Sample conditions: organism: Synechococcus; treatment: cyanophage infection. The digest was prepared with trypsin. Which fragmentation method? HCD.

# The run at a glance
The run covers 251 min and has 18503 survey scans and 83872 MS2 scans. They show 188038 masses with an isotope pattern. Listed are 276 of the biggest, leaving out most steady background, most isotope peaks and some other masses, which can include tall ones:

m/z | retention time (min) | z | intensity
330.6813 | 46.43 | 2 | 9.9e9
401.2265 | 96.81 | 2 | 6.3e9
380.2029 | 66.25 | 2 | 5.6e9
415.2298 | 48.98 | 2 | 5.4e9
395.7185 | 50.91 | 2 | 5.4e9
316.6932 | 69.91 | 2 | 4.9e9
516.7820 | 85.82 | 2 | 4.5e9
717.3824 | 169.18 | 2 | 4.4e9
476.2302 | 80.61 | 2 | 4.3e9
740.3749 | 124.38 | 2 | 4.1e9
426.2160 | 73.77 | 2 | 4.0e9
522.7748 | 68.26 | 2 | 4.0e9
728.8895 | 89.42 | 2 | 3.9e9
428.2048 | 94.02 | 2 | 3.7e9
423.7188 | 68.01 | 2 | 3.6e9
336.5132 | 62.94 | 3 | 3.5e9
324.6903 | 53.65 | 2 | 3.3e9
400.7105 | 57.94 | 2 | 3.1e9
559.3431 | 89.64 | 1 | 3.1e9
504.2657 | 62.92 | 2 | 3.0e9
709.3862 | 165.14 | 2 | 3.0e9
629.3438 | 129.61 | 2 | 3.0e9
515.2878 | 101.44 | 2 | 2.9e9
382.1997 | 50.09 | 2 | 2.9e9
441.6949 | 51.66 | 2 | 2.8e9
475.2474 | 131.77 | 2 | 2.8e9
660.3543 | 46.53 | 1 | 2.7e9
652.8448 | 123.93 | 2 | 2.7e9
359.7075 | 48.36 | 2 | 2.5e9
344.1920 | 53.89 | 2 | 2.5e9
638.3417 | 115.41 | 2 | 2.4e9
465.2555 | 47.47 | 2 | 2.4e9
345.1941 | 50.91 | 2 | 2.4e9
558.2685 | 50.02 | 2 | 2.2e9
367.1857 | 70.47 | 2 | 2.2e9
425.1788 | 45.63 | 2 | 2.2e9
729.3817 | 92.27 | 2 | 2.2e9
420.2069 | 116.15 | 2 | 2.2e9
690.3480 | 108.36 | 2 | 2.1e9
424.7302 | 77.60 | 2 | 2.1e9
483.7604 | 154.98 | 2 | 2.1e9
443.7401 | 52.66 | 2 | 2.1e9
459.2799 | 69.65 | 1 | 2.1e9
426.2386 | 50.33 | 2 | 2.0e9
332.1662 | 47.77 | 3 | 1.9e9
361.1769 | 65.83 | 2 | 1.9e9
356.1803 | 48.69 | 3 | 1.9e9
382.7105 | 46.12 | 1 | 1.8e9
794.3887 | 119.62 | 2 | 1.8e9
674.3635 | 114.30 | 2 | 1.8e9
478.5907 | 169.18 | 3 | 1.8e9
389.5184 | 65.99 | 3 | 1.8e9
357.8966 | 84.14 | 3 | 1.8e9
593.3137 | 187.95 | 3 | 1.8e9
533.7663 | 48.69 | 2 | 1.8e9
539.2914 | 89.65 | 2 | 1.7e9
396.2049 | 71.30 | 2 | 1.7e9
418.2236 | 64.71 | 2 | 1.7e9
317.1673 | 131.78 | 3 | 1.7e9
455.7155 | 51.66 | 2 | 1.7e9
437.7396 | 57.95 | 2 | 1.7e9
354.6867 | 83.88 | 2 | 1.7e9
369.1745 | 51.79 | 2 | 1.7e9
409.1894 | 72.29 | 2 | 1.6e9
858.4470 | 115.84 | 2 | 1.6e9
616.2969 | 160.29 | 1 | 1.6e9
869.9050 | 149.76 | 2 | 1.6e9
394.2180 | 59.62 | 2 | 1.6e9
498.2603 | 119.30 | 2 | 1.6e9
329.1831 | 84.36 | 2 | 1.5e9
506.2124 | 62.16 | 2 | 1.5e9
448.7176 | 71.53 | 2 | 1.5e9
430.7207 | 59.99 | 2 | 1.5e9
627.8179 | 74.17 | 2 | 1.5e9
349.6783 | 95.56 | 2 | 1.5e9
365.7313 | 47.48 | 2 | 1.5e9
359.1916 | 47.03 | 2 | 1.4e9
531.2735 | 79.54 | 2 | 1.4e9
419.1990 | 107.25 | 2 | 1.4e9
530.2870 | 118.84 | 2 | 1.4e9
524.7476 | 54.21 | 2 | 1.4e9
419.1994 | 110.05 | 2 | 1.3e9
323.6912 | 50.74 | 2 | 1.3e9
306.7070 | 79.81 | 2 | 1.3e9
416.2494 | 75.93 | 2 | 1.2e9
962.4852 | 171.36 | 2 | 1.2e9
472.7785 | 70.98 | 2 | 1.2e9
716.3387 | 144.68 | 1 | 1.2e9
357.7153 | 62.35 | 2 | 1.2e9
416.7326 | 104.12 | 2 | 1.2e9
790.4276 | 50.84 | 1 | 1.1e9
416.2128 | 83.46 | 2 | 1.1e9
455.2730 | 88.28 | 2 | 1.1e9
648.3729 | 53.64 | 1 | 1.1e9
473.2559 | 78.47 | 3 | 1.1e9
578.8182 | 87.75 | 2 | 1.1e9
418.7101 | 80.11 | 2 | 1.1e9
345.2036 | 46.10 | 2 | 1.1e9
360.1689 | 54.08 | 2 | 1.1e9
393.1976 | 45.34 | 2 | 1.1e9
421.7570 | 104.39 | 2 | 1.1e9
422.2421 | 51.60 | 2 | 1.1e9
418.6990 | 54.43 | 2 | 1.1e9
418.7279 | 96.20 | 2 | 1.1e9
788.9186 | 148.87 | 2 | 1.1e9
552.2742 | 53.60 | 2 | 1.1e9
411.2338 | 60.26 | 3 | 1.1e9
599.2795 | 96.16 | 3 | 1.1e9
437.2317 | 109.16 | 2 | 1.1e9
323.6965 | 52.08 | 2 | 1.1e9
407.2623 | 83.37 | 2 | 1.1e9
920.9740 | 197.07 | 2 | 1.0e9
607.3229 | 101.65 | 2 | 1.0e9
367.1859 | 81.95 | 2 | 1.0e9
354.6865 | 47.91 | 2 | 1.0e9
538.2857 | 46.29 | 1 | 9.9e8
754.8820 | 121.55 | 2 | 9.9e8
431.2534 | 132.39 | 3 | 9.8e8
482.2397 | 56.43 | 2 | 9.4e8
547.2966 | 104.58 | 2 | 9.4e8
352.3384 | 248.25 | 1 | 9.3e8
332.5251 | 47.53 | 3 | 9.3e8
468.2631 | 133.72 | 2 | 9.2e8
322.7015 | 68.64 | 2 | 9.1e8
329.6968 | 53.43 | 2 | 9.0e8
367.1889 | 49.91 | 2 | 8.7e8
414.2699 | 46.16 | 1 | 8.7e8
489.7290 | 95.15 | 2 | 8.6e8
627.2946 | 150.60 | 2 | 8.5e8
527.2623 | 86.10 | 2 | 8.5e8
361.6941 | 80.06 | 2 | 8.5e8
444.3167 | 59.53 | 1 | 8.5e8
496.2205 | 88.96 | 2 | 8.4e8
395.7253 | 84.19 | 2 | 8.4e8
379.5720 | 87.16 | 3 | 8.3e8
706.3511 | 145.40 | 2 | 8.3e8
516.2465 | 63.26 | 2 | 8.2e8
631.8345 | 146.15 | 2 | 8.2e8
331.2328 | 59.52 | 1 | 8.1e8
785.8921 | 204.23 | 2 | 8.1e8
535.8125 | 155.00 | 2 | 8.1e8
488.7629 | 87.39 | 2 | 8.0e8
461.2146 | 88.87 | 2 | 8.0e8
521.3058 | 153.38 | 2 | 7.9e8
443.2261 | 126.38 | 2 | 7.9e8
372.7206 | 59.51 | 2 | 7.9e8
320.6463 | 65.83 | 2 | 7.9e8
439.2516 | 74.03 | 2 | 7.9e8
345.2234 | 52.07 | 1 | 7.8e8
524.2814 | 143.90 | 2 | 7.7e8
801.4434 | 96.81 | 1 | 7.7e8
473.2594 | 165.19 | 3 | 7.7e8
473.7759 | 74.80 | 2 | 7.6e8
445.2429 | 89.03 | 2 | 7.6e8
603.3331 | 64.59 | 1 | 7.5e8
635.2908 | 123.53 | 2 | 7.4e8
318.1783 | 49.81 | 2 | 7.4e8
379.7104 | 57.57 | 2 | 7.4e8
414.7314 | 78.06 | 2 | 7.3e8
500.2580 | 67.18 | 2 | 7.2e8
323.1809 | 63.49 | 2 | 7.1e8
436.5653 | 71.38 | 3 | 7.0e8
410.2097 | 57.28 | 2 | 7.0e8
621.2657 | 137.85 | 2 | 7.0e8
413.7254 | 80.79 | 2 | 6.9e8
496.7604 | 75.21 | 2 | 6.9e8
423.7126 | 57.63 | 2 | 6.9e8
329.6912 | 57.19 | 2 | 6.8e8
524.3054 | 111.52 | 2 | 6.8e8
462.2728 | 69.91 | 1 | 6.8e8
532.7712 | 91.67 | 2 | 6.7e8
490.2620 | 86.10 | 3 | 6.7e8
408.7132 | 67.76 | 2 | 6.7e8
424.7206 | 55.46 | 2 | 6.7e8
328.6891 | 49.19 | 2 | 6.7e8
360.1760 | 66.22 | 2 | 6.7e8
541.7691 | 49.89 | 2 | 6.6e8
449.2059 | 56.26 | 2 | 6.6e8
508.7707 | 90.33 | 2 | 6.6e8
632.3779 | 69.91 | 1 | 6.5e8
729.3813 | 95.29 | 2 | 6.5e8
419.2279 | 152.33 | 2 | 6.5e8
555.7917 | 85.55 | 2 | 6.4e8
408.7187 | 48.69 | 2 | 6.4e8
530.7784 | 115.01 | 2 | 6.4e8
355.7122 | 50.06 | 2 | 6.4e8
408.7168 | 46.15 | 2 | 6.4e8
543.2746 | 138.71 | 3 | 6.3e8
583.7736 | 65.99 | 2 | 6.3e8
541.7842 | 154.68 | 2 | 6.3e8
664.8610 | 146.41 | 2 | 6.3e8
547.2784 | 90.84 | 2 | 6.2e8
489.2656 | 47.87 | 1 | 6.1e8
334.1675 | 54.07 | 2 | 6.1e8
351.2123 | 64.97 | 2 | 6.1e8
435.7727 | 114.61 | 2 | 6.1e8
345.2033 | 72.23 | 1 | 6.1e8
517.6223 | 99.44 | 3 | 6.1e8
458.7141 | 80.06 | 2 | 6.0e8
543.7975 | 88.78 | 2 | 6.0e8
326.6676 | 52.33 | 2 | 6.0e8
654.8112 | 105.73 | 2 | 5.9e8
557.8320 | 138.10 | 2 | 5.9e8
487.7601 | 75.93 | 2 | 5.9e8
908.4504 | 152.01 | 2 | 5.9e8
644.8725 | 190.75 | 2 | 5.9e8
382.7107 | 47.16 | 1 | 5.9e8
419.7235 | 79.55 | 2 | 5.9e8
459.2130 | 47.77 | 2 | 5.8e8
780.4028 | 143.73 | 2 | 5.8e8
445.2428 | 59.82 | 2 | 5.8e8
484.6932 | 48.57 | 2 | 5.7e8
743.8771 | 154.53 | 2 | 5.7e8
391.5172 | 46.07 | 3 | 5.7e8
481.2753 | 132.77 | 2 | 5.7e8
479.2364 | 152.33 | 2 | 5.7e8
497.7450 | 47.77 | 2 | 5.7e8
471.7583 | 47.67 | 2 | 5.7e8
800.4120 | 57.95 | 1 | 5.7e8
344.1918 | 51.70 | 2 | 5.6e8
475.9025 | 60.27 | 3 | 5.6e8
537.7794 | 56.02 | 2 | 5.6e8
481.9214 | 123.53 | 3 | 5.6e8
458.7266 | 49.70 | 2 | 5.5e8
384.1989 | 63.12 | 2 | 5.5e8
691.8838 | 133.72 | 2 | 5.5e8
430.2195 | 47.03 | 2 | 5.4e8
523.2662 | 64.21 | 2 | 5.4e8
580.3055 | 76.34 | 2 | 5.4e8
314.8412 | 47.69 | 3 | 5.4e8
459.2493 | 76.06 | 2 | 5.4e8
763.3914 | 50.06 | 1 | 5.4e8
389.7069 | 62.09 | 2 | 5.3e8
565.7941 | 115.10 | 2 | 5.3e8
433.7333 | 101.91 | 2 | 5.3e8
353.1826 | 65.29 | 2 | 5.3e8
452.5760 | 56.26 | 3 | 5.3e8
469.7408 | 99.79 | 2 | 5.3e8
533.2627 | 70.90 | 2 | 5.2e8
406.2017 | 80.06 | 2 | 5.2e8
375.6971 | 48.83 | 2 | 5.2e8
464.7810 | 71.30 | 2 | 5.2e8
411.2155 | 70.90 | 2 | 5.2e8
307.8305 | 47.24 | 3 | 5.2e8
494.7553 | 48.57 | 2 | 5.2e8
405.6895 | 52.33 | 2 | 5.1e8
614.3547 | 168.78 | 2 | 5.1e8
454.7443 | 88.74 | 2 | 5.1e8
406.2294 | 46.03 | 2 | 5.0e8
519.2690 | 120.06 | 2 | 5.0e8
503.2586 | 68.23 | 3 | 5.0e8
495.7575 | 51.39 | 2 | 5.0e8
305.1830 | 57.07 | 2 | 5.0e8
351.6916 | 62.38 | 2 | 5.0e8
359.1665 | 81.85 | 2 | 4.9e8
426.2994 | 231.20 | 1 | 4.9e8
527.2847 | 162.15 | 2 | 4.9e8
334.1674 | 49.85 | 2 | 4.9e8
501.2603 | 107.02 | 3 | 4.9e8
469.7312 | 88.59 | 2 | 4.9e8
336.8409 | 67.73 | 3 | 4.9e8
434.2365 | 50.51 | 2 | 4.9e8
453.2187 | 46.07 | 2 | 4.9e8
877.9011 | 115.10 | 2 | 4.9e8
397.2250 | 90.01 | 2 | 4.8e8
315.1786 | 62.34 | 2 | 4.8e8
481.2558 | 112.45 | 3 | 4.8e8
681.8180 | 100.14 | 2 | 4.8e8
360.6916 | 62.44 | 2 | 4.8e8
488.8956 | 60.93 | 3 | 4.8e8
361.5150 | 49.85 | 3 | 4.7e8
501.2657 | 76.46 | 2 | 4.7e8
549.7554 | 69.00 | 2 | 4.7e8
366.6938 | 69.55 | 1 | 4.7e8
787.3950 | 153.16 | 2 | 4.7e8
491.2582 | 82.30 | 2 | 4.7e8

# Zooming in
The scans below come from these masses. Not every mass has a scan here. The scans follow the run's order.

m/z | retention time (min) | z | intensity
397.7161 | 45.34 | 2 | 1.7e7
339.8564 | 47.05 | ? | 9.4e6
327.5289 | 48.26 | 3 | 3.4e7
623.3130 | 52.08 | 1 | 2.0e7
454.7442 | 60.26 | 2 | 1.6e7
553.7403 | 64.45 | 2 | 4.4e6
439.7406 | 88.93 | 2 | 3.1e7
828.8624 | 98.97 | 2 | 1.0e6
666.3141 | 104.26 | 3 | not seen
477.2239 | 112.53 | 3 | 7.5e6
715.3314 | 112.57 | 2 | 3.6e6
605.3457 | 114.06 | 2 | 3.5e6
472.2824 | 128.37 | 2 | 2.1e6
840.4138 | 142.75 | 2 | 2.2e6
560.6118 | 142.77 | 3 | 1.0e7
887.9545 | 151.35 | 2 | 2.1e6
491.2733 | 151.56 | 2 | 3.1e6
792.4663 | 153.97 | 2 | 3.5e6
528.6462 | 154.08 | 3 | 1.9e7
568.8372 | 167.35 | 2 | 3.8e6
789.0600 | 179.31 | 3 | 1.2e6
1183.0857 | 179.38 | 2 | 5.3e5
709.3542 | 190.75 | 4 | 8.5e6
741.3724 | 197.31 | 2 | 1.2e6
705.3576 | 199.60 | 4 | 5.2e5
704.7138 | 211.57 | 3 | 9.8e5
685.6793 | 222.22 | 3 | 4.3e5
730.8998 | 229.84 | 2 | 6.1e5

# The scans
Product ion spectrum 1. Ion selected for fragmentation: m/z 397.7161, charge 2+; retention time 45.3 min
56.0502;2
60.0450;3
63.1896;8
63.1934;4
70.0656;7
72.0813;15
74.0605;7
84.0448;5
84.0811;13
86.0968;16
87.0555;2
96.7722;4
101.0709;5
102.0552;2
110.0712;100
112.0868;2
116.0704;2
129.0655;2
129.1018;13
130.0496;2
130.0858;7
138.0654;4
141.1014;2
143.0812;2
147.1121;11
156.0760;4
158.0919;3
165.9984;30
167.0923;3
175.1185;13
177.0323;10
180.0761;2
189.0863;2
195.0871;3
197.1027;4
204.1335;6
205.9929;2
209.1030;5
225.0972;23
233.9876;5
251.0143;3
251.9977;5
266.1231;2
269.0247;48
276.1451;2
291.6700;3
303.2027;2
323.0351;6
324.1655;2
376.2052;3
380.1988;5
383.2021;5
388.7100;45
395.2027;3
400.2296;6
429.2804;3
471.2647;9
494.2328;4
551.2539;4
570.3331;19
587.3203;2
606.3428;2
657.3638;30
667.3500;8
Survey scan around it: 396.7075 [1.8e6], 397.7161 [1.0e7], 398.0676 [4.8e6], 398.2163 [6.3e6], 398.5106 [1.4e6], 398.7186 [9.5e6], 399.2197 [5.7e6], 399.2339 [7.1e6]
What each peak is:
- Imm-S, 60.0450
- Imm-P, 70.0656
- Imm-V, 72.0813
- Imm-Q-NH3, 84.0448
- Imm-Q, 101.0709
- Imm-H, 110.0712
- Imm-R-NH3, 112.0868
- y1-NH3, 158.0919
- y1, 175.1185
- a2, 197.1027
- b2, 225.0972
- b3, 324.1655
- y3-NH3, 383.2021
- p-H2O++, 388.7100
- b4, 395.2027
- y3, 400.2296
- y4, 471.2647
- y5, 570.3331
- y6, 657.3638
Peptide call: HSVAPQR, 0.95

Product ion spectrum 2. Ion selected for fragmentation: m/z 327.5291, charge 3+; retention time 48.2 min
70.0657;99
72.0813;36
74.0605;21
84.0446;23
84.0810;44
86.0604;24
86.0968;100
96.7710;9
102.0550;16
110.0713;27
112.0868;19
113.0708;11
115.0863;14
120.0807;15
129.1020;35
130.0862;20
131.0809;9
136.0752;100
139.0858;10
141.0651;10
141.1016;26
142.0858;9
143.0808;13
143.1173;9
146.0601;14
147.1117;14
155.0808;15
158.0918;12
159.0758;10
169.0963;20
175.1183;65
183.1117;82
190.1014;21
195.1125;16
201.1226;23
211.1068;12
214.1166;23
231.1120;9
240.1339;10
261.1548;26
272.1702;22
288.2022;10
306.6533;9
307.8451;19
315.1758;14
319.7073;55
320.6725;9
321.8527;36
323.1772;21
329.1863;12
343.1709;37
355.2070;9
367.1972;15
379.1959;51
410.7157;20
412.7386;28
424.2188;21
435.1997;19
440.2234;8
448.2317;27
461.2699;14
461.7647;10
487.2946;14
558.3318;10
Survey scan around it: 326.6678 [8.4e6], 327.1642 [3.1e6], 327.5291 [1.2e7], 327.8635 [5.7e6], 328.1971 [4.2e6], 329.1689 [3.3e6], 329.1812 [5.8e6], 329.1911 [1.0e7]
What each peak is:
- Imm-P, 70.0657
- Imm-E-H2O, 84.0446
- Imm-L/I, 86.0968
- Imm-E, 102.0550
- Imm-R-NH3, 112.0868
- y1-NH3, 158.0918
- y1, 175.1183
- y2, 272.1702
- a3, 315.1758
- y5++, 319.7073
- p-NH3+++, 321.8527
- b3, 343.1709
- b6++, 355.2070
- y7++, 412.7386
- b4, 440.2234
Peptide call: RGEPLRPR, 0.99

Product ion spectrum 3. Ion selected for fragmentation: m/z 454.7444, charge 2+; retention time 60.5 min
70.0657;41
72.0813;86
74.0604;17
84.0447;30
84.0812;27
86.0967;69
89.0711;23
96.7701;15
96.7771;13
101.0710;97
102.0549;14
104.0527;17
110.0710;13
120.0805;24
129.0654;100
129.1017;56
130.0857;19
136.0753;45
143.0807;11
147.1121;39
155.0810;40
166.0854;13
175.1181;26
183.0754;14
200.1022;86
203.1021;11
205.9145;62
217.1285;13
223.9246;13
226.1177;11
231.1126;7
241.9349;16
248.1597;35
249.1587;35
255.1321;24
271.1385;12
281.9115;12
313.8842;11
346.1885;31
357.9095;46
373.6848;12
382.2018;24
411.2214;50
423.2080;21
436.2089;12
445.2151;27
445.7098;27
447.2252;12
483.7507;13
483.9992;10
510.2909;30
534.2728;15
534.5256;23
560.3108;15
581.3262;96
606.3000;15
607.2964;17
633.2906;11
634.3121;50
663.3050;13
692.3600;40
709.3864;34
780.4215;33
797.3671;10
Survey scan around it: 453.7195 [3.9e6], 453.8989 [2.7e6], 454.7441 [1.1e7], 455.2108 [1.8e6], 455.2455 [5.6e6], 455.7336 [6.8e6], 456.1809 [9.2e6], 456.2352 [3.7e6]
What each peak is:
- Imm-V, 72.0813
- Imm-T, 74.0604
- Imm-Q-NH3, 84.0447
- Imm-K-NH3, 84.0812
- a2, 101.0710
- b2, 129.0654
- y1-H2O, 129.1017
- y1-NH3, 130.0857
- Imm-Y, 136.0753
- internal-AA, 143.0807
- y1, 147.1121
- b3, 200.1022
- y2, 248.1597
- internal-AAQ, 271.1385
- y6-H2O++, 346.1885
- y7-NH3++, 382.2018
- y3, 411.2214
- y4, 510.2909
- y5, 581.3262
- y6-NH3, 692.3600
- y6, 709.3864
- y7, 780.4215
Peptide call: GAAQAVYTK, 0.99

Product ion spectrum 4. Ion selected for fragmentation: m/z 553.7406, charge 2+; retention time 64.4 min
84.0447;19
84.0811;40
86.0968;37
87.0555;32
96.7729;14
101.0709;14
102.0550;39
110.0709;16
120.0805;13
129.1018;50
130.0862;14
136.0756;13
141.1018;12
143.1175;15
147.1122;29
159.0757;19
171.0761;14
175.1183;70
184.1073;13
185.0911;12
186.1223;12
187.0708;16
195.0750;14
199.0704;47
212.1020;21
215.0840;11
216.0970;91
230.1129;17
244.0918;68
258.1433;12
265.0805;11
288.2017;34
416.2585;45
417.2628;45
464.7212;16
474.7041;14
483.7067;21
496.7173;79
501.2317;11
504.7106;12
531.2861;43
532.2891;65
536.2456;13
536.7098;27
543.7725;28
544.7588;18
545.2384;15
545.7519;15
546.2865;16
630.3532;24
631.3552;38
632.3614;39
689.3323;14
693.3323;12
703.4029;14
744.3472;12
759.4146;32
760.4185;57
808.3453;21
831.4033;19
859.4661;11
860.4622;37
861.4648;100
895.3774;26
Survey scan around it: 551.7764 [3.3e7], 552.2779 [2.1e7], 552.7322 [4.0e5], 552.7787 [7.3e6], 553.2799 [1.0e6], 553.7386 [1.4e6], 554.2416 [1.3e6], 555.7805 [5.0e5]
What each peak is:
- Imm-E-H2O, 84.0447
- Imm-L/I, 86.0968
- a1, 87.0555
- Imm-E, 102.0550
- y1, 175.1183
- a2, 184.1073
- b2-NH3, 195.0750
- b2, 212.1020
- y2, 288.2017
- y8-CH4SO++, 464.7212
- y8++, 496.7173
- y4, 546.2865
- y6-CH4SO, 744.3472
- y6, 808.3453
- y7, 895.3774
Peptide call: NPSDM(ox)EEIR, 0.99

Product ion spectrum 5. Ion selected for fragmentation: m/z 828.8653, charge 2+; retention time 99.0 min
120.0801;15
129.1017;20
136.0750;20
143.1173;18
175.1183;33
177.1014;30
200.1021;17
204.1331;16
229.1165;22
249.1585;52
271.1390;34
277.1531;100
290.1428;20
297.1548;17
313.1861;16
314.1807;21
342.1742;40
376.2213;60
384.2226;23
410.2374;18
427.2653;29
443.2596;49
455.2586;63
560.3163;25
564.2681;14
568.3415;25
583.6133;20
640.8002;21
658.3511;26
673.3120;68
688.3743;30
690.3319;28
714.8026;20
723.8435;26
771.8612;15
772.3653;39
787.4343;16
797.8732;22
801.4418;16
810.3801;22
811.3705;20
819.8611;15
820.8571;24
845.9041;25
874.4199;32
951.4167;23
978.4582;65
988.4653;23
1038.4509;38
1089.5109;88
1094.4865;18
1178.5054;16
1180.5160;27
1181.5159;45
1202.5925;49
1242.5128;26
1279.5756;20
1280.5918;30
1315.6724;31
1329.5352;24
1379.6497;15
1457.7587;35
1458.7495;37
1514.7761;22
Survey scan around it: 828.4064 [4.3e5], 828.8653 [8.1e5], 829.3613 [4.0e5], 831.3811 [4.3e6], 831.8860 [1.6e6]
What each peak is:
- y1, 175.1183
- b2, 229.1165
- y2, 290.1428
- y13++, 714.8026
- p-H2O++, 819.8611
- y8, 951.4167
- y9, 1038.4509
- y11-CH4SO, 1178.5054
- y11, 1242.5128
- y12, 1329.5352
Peptide call: LDVSGM(ox)SGNTM(ox)EIDR, 0.90

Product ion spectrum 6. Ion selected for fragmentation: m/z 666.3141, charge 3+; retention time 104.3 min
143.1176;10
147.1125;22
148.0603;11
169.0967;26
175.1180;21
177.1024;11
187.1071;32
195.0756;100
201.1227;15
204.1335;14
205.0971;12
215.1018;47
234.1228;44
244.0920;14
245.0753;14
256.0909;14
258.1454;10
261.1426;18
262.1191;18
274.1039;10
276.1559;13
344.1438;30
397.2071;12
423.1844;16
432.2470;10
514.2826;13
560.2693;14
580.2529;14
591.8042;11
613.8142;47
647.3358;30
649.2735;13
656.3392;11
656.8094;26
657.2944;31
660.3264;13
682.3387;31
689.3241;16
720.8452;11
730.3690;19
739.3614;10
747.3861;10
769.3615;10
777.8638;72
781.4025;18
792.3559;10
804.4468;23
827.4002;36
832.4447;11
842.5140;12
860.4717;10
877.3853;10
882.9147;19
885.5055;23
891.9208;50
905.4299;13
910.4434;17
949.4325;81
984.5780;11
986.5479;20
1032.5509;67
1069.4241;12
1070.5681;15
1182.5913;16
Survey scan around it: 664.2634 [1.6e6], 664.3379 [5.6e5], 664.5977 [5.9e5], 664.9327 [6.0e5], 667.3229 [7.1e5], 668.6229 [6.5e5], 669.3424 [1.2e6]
What each peak is:
- y1, 147.1125
- a2, 187.1071
- b2, 215.1018
- y2-H2O, 258.1454
- y2, 276.1559
- b3, 344.1438
- y4, 432.2470
- y10++, 591.8042
- y6, 682.3387
- y12++, 720.8452
- y13++, 777.8638
- y7, 781.4025
- y14++, 827.4002
- y15-H2O++, 882.9147
- y15++, 891.9208
- y8, 910.4434
- y16++, 949.4325
- y10, 1182.5913
Peptide call: VDEVNEESK(cam)EVSYGVEK, 0.70

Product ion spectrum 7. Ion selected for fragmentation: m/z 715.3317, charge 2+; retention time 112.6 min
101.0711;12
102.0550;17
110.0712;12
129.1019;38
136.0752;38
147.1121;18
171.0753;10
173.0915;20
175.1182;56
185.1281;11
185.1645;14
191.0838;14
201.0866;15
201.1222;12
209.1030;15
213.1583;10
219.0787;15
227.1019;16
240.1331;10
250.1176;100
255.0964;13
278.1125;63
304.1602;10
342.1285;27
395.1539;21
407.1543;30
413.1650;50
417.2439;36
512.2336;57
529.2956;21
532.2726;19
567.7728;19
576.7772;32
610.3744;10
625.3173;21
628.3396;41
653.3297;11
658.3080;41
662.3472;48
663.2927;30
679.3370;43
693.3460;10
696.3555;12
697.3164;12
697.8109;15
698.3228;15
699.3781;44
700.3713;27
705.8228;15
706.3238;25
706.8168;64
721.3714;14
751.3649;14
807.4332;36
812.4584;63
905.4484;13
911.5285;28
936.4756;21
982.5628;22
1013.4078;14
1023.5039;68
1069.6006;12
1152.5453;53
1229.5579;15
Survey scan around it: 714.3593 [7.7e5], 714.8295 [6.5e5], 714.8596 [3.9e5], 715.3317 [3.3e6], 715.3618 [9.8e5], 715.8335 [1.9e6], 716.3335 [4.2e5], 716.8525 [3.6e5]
What each peak is:
- Imm-E, 102.0550
- Imm-Y, 136.0752
- y1, 175.1182
- a2, 250.1176
- b2, 278.1125
- y2, 304.1602
- b3, 407.1543
- y3, 417.2439
- y4, 532.2726
- y9-H2O++, 567.7728
- y9++, 576.7772
- y10++, 658.3080
- y5, 679.3370
- p-H2O++, 706.3238
- p-NH3++, 706.8168
- y6, 807.4332
- y7, 936.4756
- b8, 1013.4078
- y8, 1023.5039
- y9, 1152.5453
Peptide call: NYESEKFDIER, 0.99

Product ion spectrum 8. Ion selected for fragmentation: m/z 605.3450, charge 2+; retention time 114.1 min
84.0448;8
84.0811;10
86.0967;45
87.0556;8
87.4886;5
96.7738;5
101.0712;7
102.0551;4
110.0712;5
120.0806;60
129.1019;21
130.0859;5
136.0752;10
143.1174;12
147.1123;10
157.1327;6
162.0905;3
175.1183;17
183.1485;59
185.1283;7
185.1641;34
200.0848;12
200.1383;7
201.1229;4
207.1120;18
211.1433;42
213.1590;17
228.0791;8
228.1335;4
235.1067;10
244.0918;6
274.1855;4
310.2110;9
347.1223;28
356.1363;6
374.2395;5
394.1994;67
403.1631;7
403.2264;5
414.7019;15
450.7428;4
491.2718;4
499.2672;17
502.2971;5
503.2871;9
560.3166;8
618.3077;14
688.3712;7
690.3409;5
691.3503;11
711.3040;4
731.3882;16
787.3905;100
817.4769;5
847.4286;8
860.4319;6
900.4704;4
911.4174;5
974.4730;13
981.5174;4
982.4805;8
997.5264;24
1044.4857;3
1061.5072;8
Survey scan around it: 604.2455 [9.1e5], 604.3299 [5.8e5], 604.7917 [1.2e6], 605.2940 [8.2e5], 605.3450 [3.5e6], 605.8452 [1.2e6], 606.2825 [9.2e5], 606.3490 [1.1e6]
What each peak is:
- Imm-E-H2O, 84.0448
- Imm-K-NH3, 84.0811
- Imm-L/I, 86.0967
- Imm-Q, 101.0712
- Imm-E, 102.0551
- y1-H2O, 129.1019
- y1-NH3, 130.0859
- y1, 147.1123
- a2, 185.1641
- b2, 213.1590
- b3, 310.2110
- y7++, 394.1994
- y3, 403.2264
- y8++, 450.7428
- y9++, 499.2672
- y6, 690.3409
- y7, 787.3905
- y8, 900.4704
- y9, 997.5264
Peptide call: VLPLPGTEQQK, 0.99

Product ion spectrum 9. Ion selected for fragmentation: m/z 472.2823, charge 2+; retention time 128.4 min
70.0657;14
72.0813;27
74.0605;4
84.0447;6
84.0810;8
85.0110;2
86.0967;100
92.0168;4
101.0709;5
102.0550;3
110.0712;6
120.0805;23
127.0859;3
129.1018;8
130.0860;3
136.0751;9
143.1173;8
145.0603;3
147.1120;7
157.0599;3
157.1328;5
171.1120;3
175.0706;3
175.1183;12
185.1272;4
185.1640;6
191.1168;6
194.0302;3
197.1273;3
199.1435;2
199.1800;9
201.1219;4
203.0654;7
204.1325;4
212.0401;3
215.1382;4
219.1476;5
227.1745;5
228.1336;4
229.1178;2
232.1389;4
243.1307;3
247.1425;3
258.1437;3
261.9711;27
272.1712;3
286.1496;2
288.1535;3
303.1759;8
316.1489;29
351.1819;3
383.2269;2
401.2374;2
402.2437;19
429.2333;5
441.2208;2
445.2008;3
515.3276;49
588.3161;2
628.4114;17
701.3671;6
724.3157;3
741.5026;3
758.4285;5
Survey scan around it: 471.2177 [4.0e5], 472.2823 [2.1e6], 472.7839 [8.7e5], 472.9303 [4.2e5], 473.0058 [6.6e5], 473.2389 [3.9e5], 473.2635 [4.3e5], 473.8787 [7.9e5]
What each peak is:
- Imm-V, 72.0813
- Imm-L/I, 86.0967
- internal-VA-CO, 143.1173
- internal-VA, 171.1120
- a2, 175.0706
- y1, 175.1183
- internal-LI-CO, 199.1800
- internal-DL-CO, 201.1219
- b2, 203.0654
- internal-LI, 227.1745
- internal-VAG, 228.1336
- internal-DL, 229.1178
- y2, 232.1389
- y3-NH3, 286.1496
- a3, 288.1535
- y3, 303.1759
- b3, 316.1489
- a4, 401.2374
- y4, 402.2437
- b4, 429.2333
- y5, 515.3276
- y6, 628.4114
Peptide call: SDLIIVAGR, 0.99

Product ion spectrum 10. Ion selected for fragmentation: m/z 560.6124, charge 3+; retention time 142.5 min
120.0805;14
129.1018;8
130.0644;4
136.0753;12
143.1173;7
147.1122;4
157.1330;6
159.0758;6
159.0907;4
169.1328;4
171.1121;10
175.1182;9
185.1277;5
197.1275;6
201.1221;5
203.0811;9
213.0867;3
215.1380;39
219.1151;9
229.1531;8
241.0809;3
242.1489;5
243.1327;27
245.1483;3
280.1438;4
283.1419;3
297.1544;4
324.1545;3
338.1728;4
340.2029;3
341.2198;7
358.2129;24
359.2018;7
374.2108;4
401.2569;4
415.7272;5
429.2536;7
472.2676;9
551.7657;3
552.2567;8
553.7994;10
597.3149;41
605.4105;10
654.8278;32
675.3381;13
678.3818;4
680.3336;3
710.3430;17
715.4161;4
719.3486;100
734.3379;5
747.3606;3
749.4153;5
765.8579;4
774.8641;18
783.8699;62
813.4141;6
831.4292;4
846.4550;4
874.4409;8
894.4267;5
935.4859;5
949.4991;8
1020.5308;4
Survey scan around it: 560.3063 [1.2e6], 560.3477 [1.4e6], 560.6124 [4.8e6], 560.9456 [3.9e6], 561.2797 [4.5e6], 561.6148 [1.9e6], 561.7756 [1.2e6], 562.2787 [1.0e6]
What each peak is:
- Imm-Y, 136.0753
- y1, 175.1182
- internal-SL, 201.1221
- a2, 215.1380
- b2, 243.1327
- y6++, 358.2129
- y3, 359.2018
- y7++, 415.7272
- y8++, 472.2676
- y9++, 553.7994
- y10++, 597.3149
- y11++, 654.8278
- y12-H2O++, 710.3430
- y6, 715.4161
- y12++, 719.3486
- y13-H2O++, 774.8641
- y13++, 783.8699
- y7-NH3, 813.4141
Peptide call: IEEDSYLDSLRPSR, 0.99

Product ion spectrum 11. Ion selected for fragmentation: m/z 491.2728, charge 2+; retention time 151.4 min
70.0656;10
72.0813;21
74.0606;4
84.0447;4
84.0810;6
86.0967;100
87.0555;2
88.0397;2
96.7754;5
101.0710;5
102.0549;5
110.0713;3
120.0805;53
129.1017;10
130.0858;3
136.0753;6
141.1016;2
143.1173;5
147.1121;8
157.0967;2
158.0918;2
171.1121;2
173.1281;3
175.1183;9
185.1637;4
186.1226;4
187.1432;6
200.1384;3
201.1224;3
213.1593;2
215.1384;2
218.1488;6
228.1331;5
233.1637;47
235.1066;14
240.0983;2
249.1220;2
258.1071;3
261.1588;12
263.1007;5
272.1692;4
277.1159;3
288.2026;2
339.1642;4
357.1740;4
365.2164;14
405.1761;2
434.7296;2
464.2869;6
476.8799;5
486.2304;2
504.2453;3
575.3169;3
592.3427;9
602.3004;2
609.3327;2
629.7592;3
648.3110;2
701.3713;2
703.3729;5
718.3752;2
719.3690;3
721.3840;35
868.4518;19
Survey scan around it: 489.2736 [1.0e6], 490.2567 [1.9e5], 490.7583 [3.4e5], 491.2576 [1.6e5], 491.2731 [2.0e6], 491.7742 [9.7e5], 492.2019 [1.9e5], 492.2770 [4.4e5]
What each peak is:
- Imm-V, 72.0813
- Imm-E-H2O, 84.0447
- Imm-K-NH3, 84.0810
- Imm-L/I, 86.0967
- Imm-Q, 101.0710
- Imm-E, 102.0549
- Imm-F, 120.0805
- y1-H2O, 129.1017
- y1-NH3, 130.0858
- y1, 147.1121
- y2-H2O, 200.1384
- y2-NH3, 201.1224
- y2, 218.1488
- internal-QV, 228.1331
- a2, 233.1637
- internal-EQ-H2O, 240.0983
- internal-FE-CO, 249.1220
- internal-EQ, 258.1071
- b2, 261.1588
- internal-FE, 277.1159
- internal-EQV-H2O, 339.1642
- internal-EQV, 357.1740
- y3, 365.2164
- internal-FEQ, 405.1761
- y7++, 434.7296
- y4, 464.2869
- internal-FEQV, 504.2453
- y5-NH3, 575.3169
- y5, 592.3427
- y6-H2O, 703.3729
- y6, 721.3840
- y7, 868.4518
Peptide call: LFEQVFAK, 0.99

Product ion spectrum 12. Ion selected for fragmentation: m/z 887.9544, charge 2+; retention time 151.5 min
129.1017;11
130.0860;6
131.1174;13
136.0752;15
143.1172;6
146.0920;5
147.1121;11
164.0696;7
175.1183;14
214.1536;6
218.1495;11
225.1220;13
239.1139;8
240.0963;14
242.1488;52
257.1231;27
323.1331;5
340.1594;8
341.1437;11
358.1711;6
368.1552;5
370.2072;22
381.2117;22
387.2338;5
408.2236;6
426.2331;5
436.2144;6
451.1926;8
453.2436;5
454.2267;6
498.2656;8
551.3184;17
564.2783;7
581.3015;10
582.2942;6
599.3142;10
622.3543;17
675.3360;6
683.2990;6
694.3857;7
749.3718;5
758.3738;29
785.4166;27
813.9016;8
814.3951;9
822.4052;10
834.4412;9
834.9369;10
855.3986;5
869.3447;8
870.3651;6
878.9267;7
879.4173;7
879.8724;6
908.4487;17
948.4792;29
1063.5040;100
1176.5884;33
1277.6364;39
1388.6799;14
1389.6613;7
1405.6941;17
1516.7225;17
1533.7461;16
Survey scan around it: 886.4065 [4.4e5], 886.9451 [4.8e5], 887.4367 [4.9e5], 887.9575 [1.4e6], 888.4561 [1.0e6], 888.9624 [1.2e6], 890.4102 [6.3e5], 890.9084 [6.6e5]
What each peak is:
- y1-H2O, 129.1017
- y1-NH3, 130.0860
- Imm-Y, 136.0752
- y1, 147.1121
- a2, 214.1536
- y2, 218.1495
- b2-NH3, 225.1220
- b2, 242.1488
- internal-QQ, 257.1231
- internal-QQT-H2O, 340.1594
- internal-QQT, 358.1711
- b3, 370.2072
- y3, 381.2117
- b4, 498.2656
- y5, 551.3184
- b5-H2O, 581.3015
- b5, 599.3142
- y6, 622.3543
- b6-H2O, 694.3857
- y13-H2O++, 758.3738
- y7, 785.4166
- y14-H2O++, 822.4052
- y8, 948.4792
- y9, 1063.5040
- y10, 1176.5884
- y11, 1277.6364
- y12-NH3, 1388.6799
- y12, 1405.6941
- y13-NH3, 1516.7225
- y13, 1533.7461
Peptide call: IQQQTIN(deam)YYAGLYAK, 0.99

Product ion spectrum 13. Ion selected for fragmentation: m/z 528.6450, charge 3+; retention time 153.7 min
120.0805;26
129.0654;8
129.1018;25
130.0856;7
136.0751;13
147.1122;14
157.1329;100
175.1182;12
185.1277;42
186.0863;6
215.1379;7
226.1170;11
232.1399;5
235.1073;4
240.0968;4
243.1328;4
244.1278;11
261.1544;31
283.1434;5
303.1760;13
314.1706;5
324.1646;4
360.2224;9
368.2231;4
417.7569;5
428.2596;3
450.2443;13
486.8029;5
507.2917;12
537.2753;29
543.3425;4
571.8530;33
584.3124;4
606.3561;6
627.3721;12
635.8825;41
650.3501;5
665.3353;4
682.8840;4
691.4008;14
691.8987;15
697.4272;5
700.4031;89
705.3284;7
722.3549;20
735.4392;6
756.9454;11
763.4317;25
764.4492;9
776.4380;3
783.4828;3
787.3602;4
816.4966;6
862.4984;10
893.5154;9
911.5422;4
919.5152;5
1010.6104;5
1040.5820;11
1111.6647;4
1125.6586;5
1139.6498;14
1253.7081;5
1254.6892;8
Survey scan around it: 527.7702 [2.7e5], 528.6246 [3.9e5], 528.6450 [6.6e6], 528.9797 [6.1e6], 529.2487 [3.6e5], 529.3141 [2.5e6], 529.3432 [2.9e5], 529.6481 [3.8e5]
What each peak is:
- Imm-F, 120.0805
- y1-H2O, 129.1018
- y1-NH3, 130.0856
- y1, 147.1122
- a2, 157.1329
- b2, 185.1277
- internal-QG, 186.0863
- internal-LE-CO, 215.1379
- internal-LE, 243.1328
- y2-NH3, 244.1278
- y2, 261.1544
- b3, 314.1706
- y3, 360.2224
- y8++, 486.8029
- y4, 507.2917
- y9++, 543.3425
- y10++, 571.8530
- y5, 606.3561
- y11-NH3++, 627.3721
- y11++, 635.8825
- y12-H2O++, 691.4008
- y12-H2O++ iso1, 691.8987
- y12++, 700.4031
- y13++, 756.9454
- y7, 816.4966
Peptide call: ALEQGLRPIVFVNK, 0.99

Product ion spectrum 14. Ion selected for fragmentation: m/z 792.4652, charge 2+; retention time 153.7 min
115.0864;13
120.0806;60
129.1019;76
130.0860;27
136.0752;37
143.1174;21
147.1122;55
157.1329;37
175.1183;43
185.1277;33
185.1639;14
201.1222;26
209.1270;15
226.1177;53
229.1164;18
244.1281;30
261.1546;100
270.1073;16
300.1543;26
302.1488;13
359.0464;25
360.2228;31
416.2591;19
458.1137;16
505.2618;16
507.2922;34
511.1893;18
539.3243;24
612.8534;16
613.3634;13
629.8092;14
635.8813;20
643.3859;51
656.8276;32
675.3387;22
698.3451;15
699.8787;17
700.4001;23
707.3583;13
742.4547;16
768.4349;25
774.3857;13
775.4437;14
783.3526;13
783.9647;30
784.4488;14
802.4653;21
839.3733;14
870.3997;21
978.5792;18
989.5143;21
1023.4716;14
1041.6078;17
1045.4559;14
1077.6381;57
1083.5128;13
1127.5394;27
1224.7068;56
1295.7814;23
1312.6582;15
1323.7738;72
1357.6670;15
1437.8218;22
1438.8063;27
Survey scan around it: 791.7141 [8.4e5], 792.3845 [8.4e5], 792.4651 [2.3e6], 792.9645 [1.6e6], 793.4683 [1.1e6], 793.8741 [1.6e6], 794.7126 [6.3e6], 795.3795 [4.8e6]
The same neutral mass as scan 13, in a different charge state and at about the same time. Shared peaks include that scan's b2, y1, y2, y3, y4, y11++ and y12++.
What each peak is:
- Imm-F, 120.0806
- y1-H2O, 129.1019
- y1-NH3, 130.0860
- y1, 147.1122
- a2, 157.1329
- b2, 185.1277
- y2-NH3, 244.1281
- y2, 261.1546
- y3, 360.2228
- y4, 507.2922
- b10++, 539.3243
- b11++, 612.8534
- y11++, 635.8813
- y12++, 700.4001
- b7, 768.4349
- b9, 978.5792
- b10, 1077.6381
- b11, 1224.7068
- a12, 1295.7814
- b12, 1323.7738
- b13, 1437.8218
Peptide call: ALEQGLRPIVFVNK, 0.99

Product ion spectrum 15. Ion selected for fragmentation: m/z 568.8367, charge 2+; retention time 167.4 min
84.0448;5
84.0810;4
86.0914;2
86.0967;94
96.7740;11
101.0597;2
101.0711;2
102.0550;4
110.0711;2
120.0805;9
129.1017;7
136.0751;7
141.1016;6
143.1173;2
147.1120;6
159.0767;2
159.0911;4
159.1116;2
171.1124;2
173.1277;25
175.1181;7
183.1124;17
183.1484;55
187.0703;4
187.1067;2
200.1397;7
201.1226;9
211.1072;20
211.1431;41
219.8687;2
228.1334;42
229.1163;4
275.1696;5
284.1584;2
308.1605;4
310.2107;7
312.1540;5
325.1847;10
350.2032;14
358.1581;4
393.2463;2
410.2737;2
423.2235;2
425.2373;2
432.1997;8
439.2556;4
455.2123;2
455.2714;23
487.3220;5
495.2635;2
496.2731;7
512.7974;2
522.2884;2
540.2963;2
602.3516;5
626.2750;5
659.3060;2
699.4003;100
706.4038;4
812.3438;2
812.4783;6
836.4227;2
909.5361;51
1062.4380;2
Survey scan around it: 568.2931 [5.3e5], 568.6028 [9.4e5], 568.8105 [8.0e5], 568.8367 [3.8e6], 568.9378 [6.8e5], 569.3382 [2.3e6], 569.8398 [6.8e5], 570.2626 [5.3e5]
What each peak is:
- Imm-K-NH3, 84.0810
- Imm-L/I, 86.0967
- y1-H2O, 129.1017
- y1, 147.1120
- internal-PL-CO, 183.1484
- y2-NH3, 187.1067
- a2, 200.1397
- b2-NH3, 211.1072
- internal-PL, 211.1431
- b2, 228.1334
- y3, 275.1696
- b3-NH3, 308.1605
- internal-PDV, 312.1540
- b3, 325.1847
- y7++, 350.2032
- internal-PLPD, 423.2235
- internal-LPDV, 425.2373
- y9++, 455.2714
- y5, 487.3220
- internal-PDVLA, 496.2731
- internal-PLPDV, 522.2884
- y6, 602.3516
- y7, 699.4003
- y8, 812.4783
- y9, 909.5361
Peptide call: LNPLPDVLAGK, 0.99

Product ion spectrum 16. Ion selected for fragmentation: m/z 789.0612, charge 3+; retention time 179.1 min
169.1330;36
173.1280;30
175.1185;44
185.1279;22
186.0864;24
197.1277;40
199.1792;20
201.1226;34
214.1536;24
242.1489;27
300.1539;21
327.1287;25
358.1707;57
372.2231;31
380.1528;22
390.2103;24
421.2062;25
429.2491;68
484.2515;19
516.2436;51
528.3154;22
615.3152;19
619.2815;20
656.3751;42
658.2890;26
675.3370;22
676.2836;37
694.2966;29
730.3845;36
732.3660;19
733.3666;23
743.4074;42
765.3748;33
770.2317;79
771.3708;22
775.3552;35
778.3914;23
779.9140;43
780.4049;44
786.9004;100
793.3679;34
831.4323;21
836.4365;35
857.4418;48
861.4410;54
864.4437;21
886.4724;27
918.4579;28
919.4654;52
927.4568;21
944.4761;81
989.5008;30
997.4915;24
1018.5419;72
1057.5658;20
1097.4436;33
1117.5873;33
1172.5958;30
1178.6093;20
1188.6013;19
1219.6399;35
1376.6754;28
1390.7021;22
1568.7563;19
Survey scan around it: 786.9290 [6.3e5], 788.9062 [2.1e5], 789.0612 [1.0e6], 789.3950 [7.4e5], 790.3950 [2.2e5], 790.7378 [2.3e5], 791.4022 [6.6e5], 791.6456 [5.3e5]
What each peak is:
- y2-NH3, 201.1226
- y4, 372.2231
- y5, 429.2491
- internal-PVGFD, 516.2436
- y6, 528.3154
- y8, 656.3751
- b6-H2O, 676.2836
- b6, 694.2966
- y9, 743.4074
- a7, 765.3748
- b7-H2O, 775.3552
- y17-NH3++, 778.3914
- y17++, 786.9004
- b7, 793.3679
- y18++, 836.4365
- y10, 857.4418
- y11-NH3, 927.4568
- y11, 944.4761
- b9, 989.5008
- y12, 1057.5658
- y13, 1172.5958
- y15, 1376.6754
Peptide call: YDSQTVVPVGFDLSNSGAVGPGAK, 0.99

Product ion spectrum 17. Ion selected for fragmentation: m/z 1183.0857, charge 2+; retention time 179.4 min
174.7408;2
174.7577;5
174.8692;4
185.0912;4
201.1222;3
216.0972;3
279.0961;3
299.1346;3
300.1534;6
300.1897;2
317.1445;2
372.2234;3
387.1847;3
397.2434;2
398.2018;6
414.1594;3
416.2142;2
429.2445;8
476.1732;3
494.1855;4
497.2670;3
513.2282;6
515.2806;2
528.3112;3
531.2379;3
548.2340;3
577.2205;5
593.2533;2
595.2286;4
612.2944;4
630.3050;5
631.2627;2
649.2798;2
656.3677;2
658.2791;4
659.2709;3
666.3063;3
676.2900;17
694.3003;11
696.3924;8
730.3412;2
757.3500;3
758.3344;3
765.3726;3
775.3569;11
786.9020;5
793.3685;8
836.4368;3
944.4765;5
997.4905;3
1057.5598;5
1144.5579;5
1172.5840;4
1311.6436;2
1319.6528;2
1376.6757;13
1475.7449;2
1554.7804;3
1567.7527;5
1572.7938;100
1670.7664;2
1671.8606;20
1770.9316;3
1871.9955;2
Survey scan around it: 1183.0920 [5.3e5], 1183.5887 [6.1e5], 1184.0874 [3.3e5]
Same neutral mass as scan 16, at another charge and at about the same time. Shared peaks include that scan's y6, y8, y11, y12, y13, y15, y17++ and y18++.
What each peak is:
- y2-NH3, 201.1222
- internal-SQ, 216.0972
- b2, 279.0961
- internal-SQT-H2O, 299.1346
- internal-TVV, 300.1897
- internal-SQT, 317.1445
- y4, 372.2234
- internal-TVVP, 397.2434
- internal-SQTV, 416.2142
- y5, 429.2445
- b4-H2O, 476.1732
- b4, 494.1855
- y6, 528.3112
- b5-H2O, 577.2205
- b5, 595.2286
- y8, 656.3677
- a6, 666.3063
- b6-H2O, 676.2900
- b6, 694.3003
- a7, 765.3726
- b7-H2O, 775.3569
- y17++, 786.9020
- b7, 793.3685
- y18++, 836.4368
- y11, 944.4765
- y12, 1057.5598
- y13, 1172.5840
- y14, 1319.6528
- y15, 1376.6757
- y16, 1475.7449
- y17-H2O, 1554.7804
- y17, 1572.7938
- y18, 1671.8606
- y19, 1770.9316
Peptide call: YDSQTVVPVGFDLSNSGAVGPGAK, 0.99

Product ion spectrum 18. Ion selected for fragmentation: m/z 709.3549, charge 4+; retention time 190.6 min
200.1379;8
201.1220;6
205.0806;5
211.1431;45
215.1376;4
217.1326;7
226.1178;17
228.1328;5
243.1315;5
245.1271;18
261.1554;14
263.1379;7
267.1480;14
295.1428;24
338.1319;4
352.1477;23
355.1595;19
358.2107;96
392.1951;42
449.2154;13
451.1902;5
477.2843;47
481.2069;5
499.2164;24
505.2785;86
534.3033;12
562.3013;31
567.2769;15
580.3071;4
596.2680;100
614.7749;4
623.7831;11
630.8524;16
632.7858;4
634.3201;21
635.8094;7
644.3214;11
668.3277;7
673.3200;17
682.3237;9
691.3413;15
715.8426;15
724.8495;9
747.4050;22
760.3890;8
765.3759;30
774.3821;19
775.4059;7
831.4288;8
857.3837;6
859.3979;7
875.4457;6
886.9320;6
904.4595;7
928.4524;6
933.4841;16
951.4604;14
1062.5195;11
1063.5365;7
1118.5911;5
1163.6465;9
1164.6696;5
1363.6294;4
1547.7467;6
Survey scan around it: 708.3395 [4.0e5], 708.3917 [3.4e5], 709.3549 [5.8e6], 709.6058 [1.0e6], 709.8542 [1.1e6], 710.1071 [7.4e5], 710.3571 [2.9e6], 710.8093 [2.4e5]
What each peak is:
- y2, 261.1554
- internal-PQE, 355.1595
- y4, 505.2785
- b6, 634.3201
- y10-NH3++, 635.8094
- y10++, 644.3214
- b14-H2O++, 715.8426
- b14++, 724.8495
- b7, 747.4050
- b15-H2O++, 765.3759
- b15++, 774.3821
- b17++, 886.9320
- y7, 933.4841
- b18++, 951.4604
- y8, 1062.5195
- b15, 1547.7467
Peptide call: AIPNTHLVM(ox)HGSSSVPQEWLEMINK, 0.90

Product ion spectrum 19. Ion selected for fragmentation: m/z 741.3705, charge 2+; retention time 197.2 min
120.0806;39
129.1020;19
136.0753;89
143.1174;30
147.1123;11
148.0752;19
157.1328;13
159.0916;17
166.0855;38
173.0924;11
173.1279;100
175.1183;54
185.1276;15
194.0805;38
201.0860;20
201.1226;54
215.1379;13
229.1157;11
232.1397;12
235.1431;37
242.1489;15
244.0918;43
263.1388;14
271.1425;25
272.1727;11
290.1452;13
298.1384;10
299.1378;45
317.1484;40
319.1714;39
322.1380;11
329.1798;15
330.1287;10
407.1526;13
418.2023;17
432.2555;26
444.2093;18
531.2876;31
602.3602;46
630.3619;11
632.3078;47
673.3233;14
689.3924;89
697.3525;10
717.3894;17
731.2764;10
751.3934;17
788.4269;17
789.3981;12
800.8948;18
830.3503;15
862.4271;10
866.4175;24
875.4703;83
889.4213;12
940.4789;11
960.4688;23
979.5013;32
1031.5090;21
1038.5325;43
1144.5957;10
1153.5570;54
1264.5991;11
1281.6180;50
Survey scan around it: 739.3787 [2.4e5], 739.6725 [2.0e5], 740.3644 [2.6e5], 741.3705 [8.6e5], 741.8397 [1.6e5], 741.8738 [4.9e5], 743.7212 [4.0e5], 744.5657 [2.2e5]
What each peak is:
- Imm-Y, 136.0753
- Imm-W, 159.0916
- a2, 173.1279
- y1, 175.1183
- b2, 201.1226
- y2, 232.1397
- internal-QD, 244.0918
- y3, 319.1714
- b3, 329.1798
- internal-QDY, 407.1526
- y4, 432.2555
- b4, 444.2093
- y6, 602.3602
- y11-H2O++, 632.3078
- y7, 689.3924
- y8, 875.4703
- y9, 1038.5325
- y10, 1153.5570
- y11-NH3, 1264.5991
- y11, 1281.6180
Peptide call: TVQDYWSGLISGR, 0.99

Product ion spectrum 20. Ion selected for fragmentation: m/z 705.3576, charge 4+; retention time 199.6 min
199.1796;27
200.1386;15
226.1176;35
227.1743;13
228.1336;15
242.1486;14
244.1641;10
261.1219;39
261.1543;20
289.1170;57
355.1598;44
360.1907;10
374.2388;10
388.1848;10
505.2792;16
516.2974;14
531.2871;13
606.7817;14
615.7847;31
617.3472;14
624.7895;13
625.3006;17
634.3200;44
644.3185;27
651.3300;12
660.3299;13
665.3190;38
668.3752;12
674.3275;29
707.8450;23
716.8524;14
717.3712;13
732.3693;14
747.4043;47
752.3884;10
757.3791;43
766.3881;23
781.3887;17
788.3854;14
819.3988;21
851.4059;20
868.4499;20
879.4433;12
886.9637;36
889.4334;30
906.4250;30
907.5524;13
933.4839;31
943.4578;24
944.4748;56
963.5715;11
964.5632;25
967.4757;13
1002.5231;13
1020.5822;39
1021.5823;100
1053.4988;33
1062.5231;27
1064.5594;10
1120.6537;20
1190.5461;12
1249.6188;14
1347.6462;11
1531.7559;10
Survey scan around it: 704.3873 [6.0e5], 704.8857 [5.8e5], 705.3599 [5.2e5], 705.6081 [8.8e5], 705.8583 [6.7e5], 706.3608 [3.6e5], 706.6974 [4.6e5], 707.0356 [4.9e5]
Relative to scan 18, this peptide measures about 15.99 Da lighter. Recurring here: scan 18's b6, b7, y2, y4, y7, y8 and y10++. Shifted by that mass, divided by the ion's charge: scan 18's b14++ to 716.8524, b15 to 1531.7559, b15++ to 766.3881, b18++ to 943.4578.
What each peak is:
- y2, 261.1543
- internal-PQE, 355.1598
- y3, 374.2388
- y4, 505.2792
- b6, 634.3200
- y10++, 644.3185
- b14-H2O++, 707.8450
- b14++, 716.8524
- b7, 747.4043
- b15-H2O++, 757.3791
- b15++, 766.3881
- y7, 933.4839
- b18++, 943.4578
- y8, 1062.5231
- b15, 1531.7559
Peptide call: AIPNTHLVMHGSSSVPQEWLEMINK, 0.90

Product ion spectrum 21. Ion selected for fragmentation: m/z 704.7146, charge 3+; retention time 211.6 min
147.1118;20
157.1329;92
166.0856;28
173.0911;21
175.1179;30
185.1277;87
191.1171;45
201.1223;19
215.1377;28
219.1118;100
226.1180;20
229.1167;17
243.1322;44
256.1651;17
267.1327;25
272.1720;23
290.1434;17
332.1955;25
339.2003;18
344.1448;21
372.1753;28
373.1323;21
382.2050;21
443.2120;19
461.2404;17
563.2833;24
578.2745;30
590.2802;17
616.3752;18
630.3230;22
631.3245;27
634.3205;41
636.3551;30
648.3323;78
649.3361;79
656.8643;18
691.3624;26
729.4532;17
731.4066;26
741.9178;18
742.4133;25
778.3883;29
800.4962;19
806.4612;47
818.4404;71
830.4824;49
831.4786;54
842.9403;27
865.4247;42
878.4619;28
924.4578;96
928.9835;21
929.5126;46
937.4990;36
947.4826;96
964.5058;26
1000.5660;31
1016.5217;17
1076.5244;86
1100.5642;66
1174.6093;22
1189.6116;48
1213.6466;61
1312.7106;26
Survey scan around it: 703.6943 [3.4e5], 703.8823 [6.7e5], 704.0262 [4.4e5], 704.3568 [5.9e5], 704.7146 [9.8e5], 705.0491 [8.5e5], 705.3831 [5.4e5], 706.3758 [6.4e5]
What each peak is:
- a2, 157.1329
- y1, 175.1179
- b2, 185.1277
- b3, 256.1651
- y2, 272.1720
- b4-H2O, 339.2003
- y5, 636.3551
- y11++, 656.8643
- y13++, 741.9178
- y13++ iso1, 742.4133
- y7, 806.4612
- y15++, 842.9403
- y16++, 878.4619
- y17++, 928.9835
- y8, 937.4990
- y18++, 964.5058
- y9, 1100.5642
- y10, 1213.6466
- y11, 1312.7106
Peptide call: ALATASDGLVIYMGLHNLPR, 0.99

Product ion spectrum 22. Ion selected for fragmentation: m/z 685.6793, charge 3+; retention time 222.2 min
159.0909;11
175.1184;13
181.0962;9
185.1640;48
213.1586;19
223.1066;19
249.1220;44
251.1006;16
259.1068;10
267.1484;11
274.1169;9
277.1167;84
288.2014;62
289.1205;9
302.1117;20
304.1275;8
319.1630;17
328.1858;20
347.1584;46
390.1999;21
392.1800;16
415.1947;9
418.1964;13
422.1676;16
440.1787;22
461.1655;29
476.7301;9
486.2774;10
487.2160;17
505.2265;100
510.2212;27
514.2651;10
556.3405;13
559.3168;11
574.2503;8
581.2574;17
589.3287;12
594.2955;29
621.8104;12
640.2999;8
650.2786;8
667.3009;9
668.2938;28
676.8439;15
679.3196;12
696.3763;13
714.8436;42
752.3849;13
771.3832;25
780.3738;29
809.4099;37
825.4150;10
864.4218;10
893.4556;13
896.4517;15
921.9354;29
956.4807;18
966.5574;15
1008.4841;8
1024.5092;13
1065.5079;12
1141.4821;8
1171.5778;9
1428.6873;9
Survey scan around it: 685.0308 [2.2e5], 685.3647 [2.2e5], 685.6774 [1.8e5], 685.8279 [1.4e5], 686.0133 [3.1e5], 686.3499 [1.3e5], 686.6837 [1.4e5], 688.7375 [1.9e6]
What each peak is:
- Imm-W, 159.0909
- y1, 175.1184
- a2, 185.1640
- b2, 213.1586
- y2, 288.2014
- b3, 328.1858
- internal-DWI, 415.1947
- b4, 514.2651
- y5, 559.3168
- y11++, 621.8104
- y12++, 679.3196
- y6, 696.3763
- y13++, 714.8436
- y14++, 771.3832
- y7, 825.4150
- y15++, 864.4218
- y8, 896.4517
- y16++, 921.9354
- y9, 1024.5092
- y10, 1171.5778
- y13, 1428.6873
Peptide call: IVDWIADAFQAEHGVDLR, 0.99

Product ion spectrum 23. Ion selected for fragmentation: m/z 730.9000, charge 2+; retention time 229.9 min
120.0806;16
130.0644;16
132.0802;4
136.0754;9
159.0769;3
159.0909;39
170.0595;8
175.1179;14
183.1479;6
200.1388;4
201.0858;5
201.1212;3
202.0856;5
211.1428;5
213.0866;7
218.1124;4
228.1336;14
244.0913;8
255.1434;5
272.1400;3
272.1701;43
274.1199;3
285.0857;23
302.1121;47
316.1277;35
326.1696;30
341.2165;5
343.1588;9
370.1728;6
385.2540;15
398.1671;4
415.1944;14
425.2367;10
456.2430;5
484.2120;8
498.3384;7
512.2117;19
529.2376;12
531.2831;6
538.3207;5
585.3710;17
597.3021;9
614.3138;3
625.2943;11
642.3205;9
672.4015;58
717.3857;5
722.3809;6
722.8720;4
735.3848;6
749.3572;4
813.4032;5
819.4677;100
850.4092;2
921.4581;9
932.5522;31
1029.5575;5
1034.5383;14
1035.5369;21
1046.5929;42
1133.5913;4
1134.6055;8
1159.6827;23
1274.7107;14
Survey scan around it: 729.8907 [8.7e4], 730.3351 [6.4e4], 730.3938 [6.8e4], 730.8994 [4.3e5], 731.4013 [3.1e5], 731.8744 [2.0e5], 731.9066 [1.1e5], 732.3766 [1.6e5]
What each peak is:
- Imm-F, 120.0806
- Imm-W, 159.0909
- y1, 175.1179
- internal-LP-CO, 183.1479
- internal-LN-CO, 200.1388
- internal-SL, 201.1212
- internal-LP, 211.1428
- internal-LN, 228.1336
- y2-NH3, 255.1434
- y2, 272.1701
- a2, 274.1199
- b2, 302.1121
- internal-LNL, 341.2165
- internal-DLN, 343.1588
- y3, 385.2540
- b3, 415.1944
- internal-DLNL, 456.2430
- y4, 498.3384
- b4-NH3, 512.2117
- b4, 529.2376
- y5, 585.3710
- b5-NH3, 625.2943
- b5, 642.3205
- y6, 672.4015
- p-NH3++, 722.3809
- y7, 819.4677
- y8, 932.5522
- y9, 1046.5929
- y10, 1159.6827
- y11, 1274.7107
Peptide call: WDLNLFSSLLPR, 0.99

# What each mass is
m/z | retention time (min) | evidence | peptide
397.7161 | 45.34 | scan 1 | HSVAPQR
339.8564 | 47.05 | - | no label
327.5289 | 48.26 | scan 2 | RGEPLRPR
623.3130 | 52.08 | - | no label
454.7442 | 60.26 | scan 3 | GAAQAVYTK
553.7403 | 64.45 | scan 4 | NPSDM(ox)EEIR
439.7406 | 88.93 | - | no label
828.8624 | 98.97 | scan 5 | LDVSGM(ox)SGNTM(ox)EIDR
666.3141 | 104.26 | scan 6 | VDEVNEESK(cam)EVSYGVEK (uncertain)
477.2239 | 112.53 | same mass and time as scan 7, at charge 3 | NYESEKFDIER
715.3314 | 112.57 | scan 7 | NYESEKFDIER
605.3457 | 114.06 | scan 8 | VLPLPGTEQQK
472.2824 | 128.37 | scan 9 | SDLIIVAGR
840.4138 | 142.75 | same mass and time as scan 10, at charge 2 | IEEDSYLDSLRPSR
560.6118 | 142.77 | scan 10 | IEEDSYLDSLRPSR
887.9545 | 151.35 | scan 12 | IQQQTIN(deam)YYAGLYAK
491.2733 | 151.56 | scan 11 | LFEQVFAK
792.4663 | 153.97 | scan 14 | ALEQGLRPIVFVNK
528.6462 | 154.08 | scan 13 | ALEQGLRPIVFVNK
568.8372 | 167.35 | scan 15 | LNPLPDVLAGK
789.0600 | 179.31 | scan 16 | YDSQTVVPVGFDLSNSGAVGPGAK
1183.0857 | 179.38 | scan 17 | YDSQTVVPVGFDLSNSGAVGPGAK
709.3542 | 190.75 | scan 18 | AIPNTHLVM(ox)HGSSSVPQEWLEMINK
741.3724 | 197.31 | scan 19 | TVQDYWSGLISGR
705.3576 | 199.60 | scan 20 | AIPNTHLVMHGSSSVPQEWLEMINK
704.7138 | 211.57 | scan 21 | ALATASDGLVIYMGLHNLPR
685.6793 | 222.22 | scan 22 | IVDWIADAFQAEHGVDLR
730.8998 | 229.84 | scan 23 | WDLNLFSSLLPR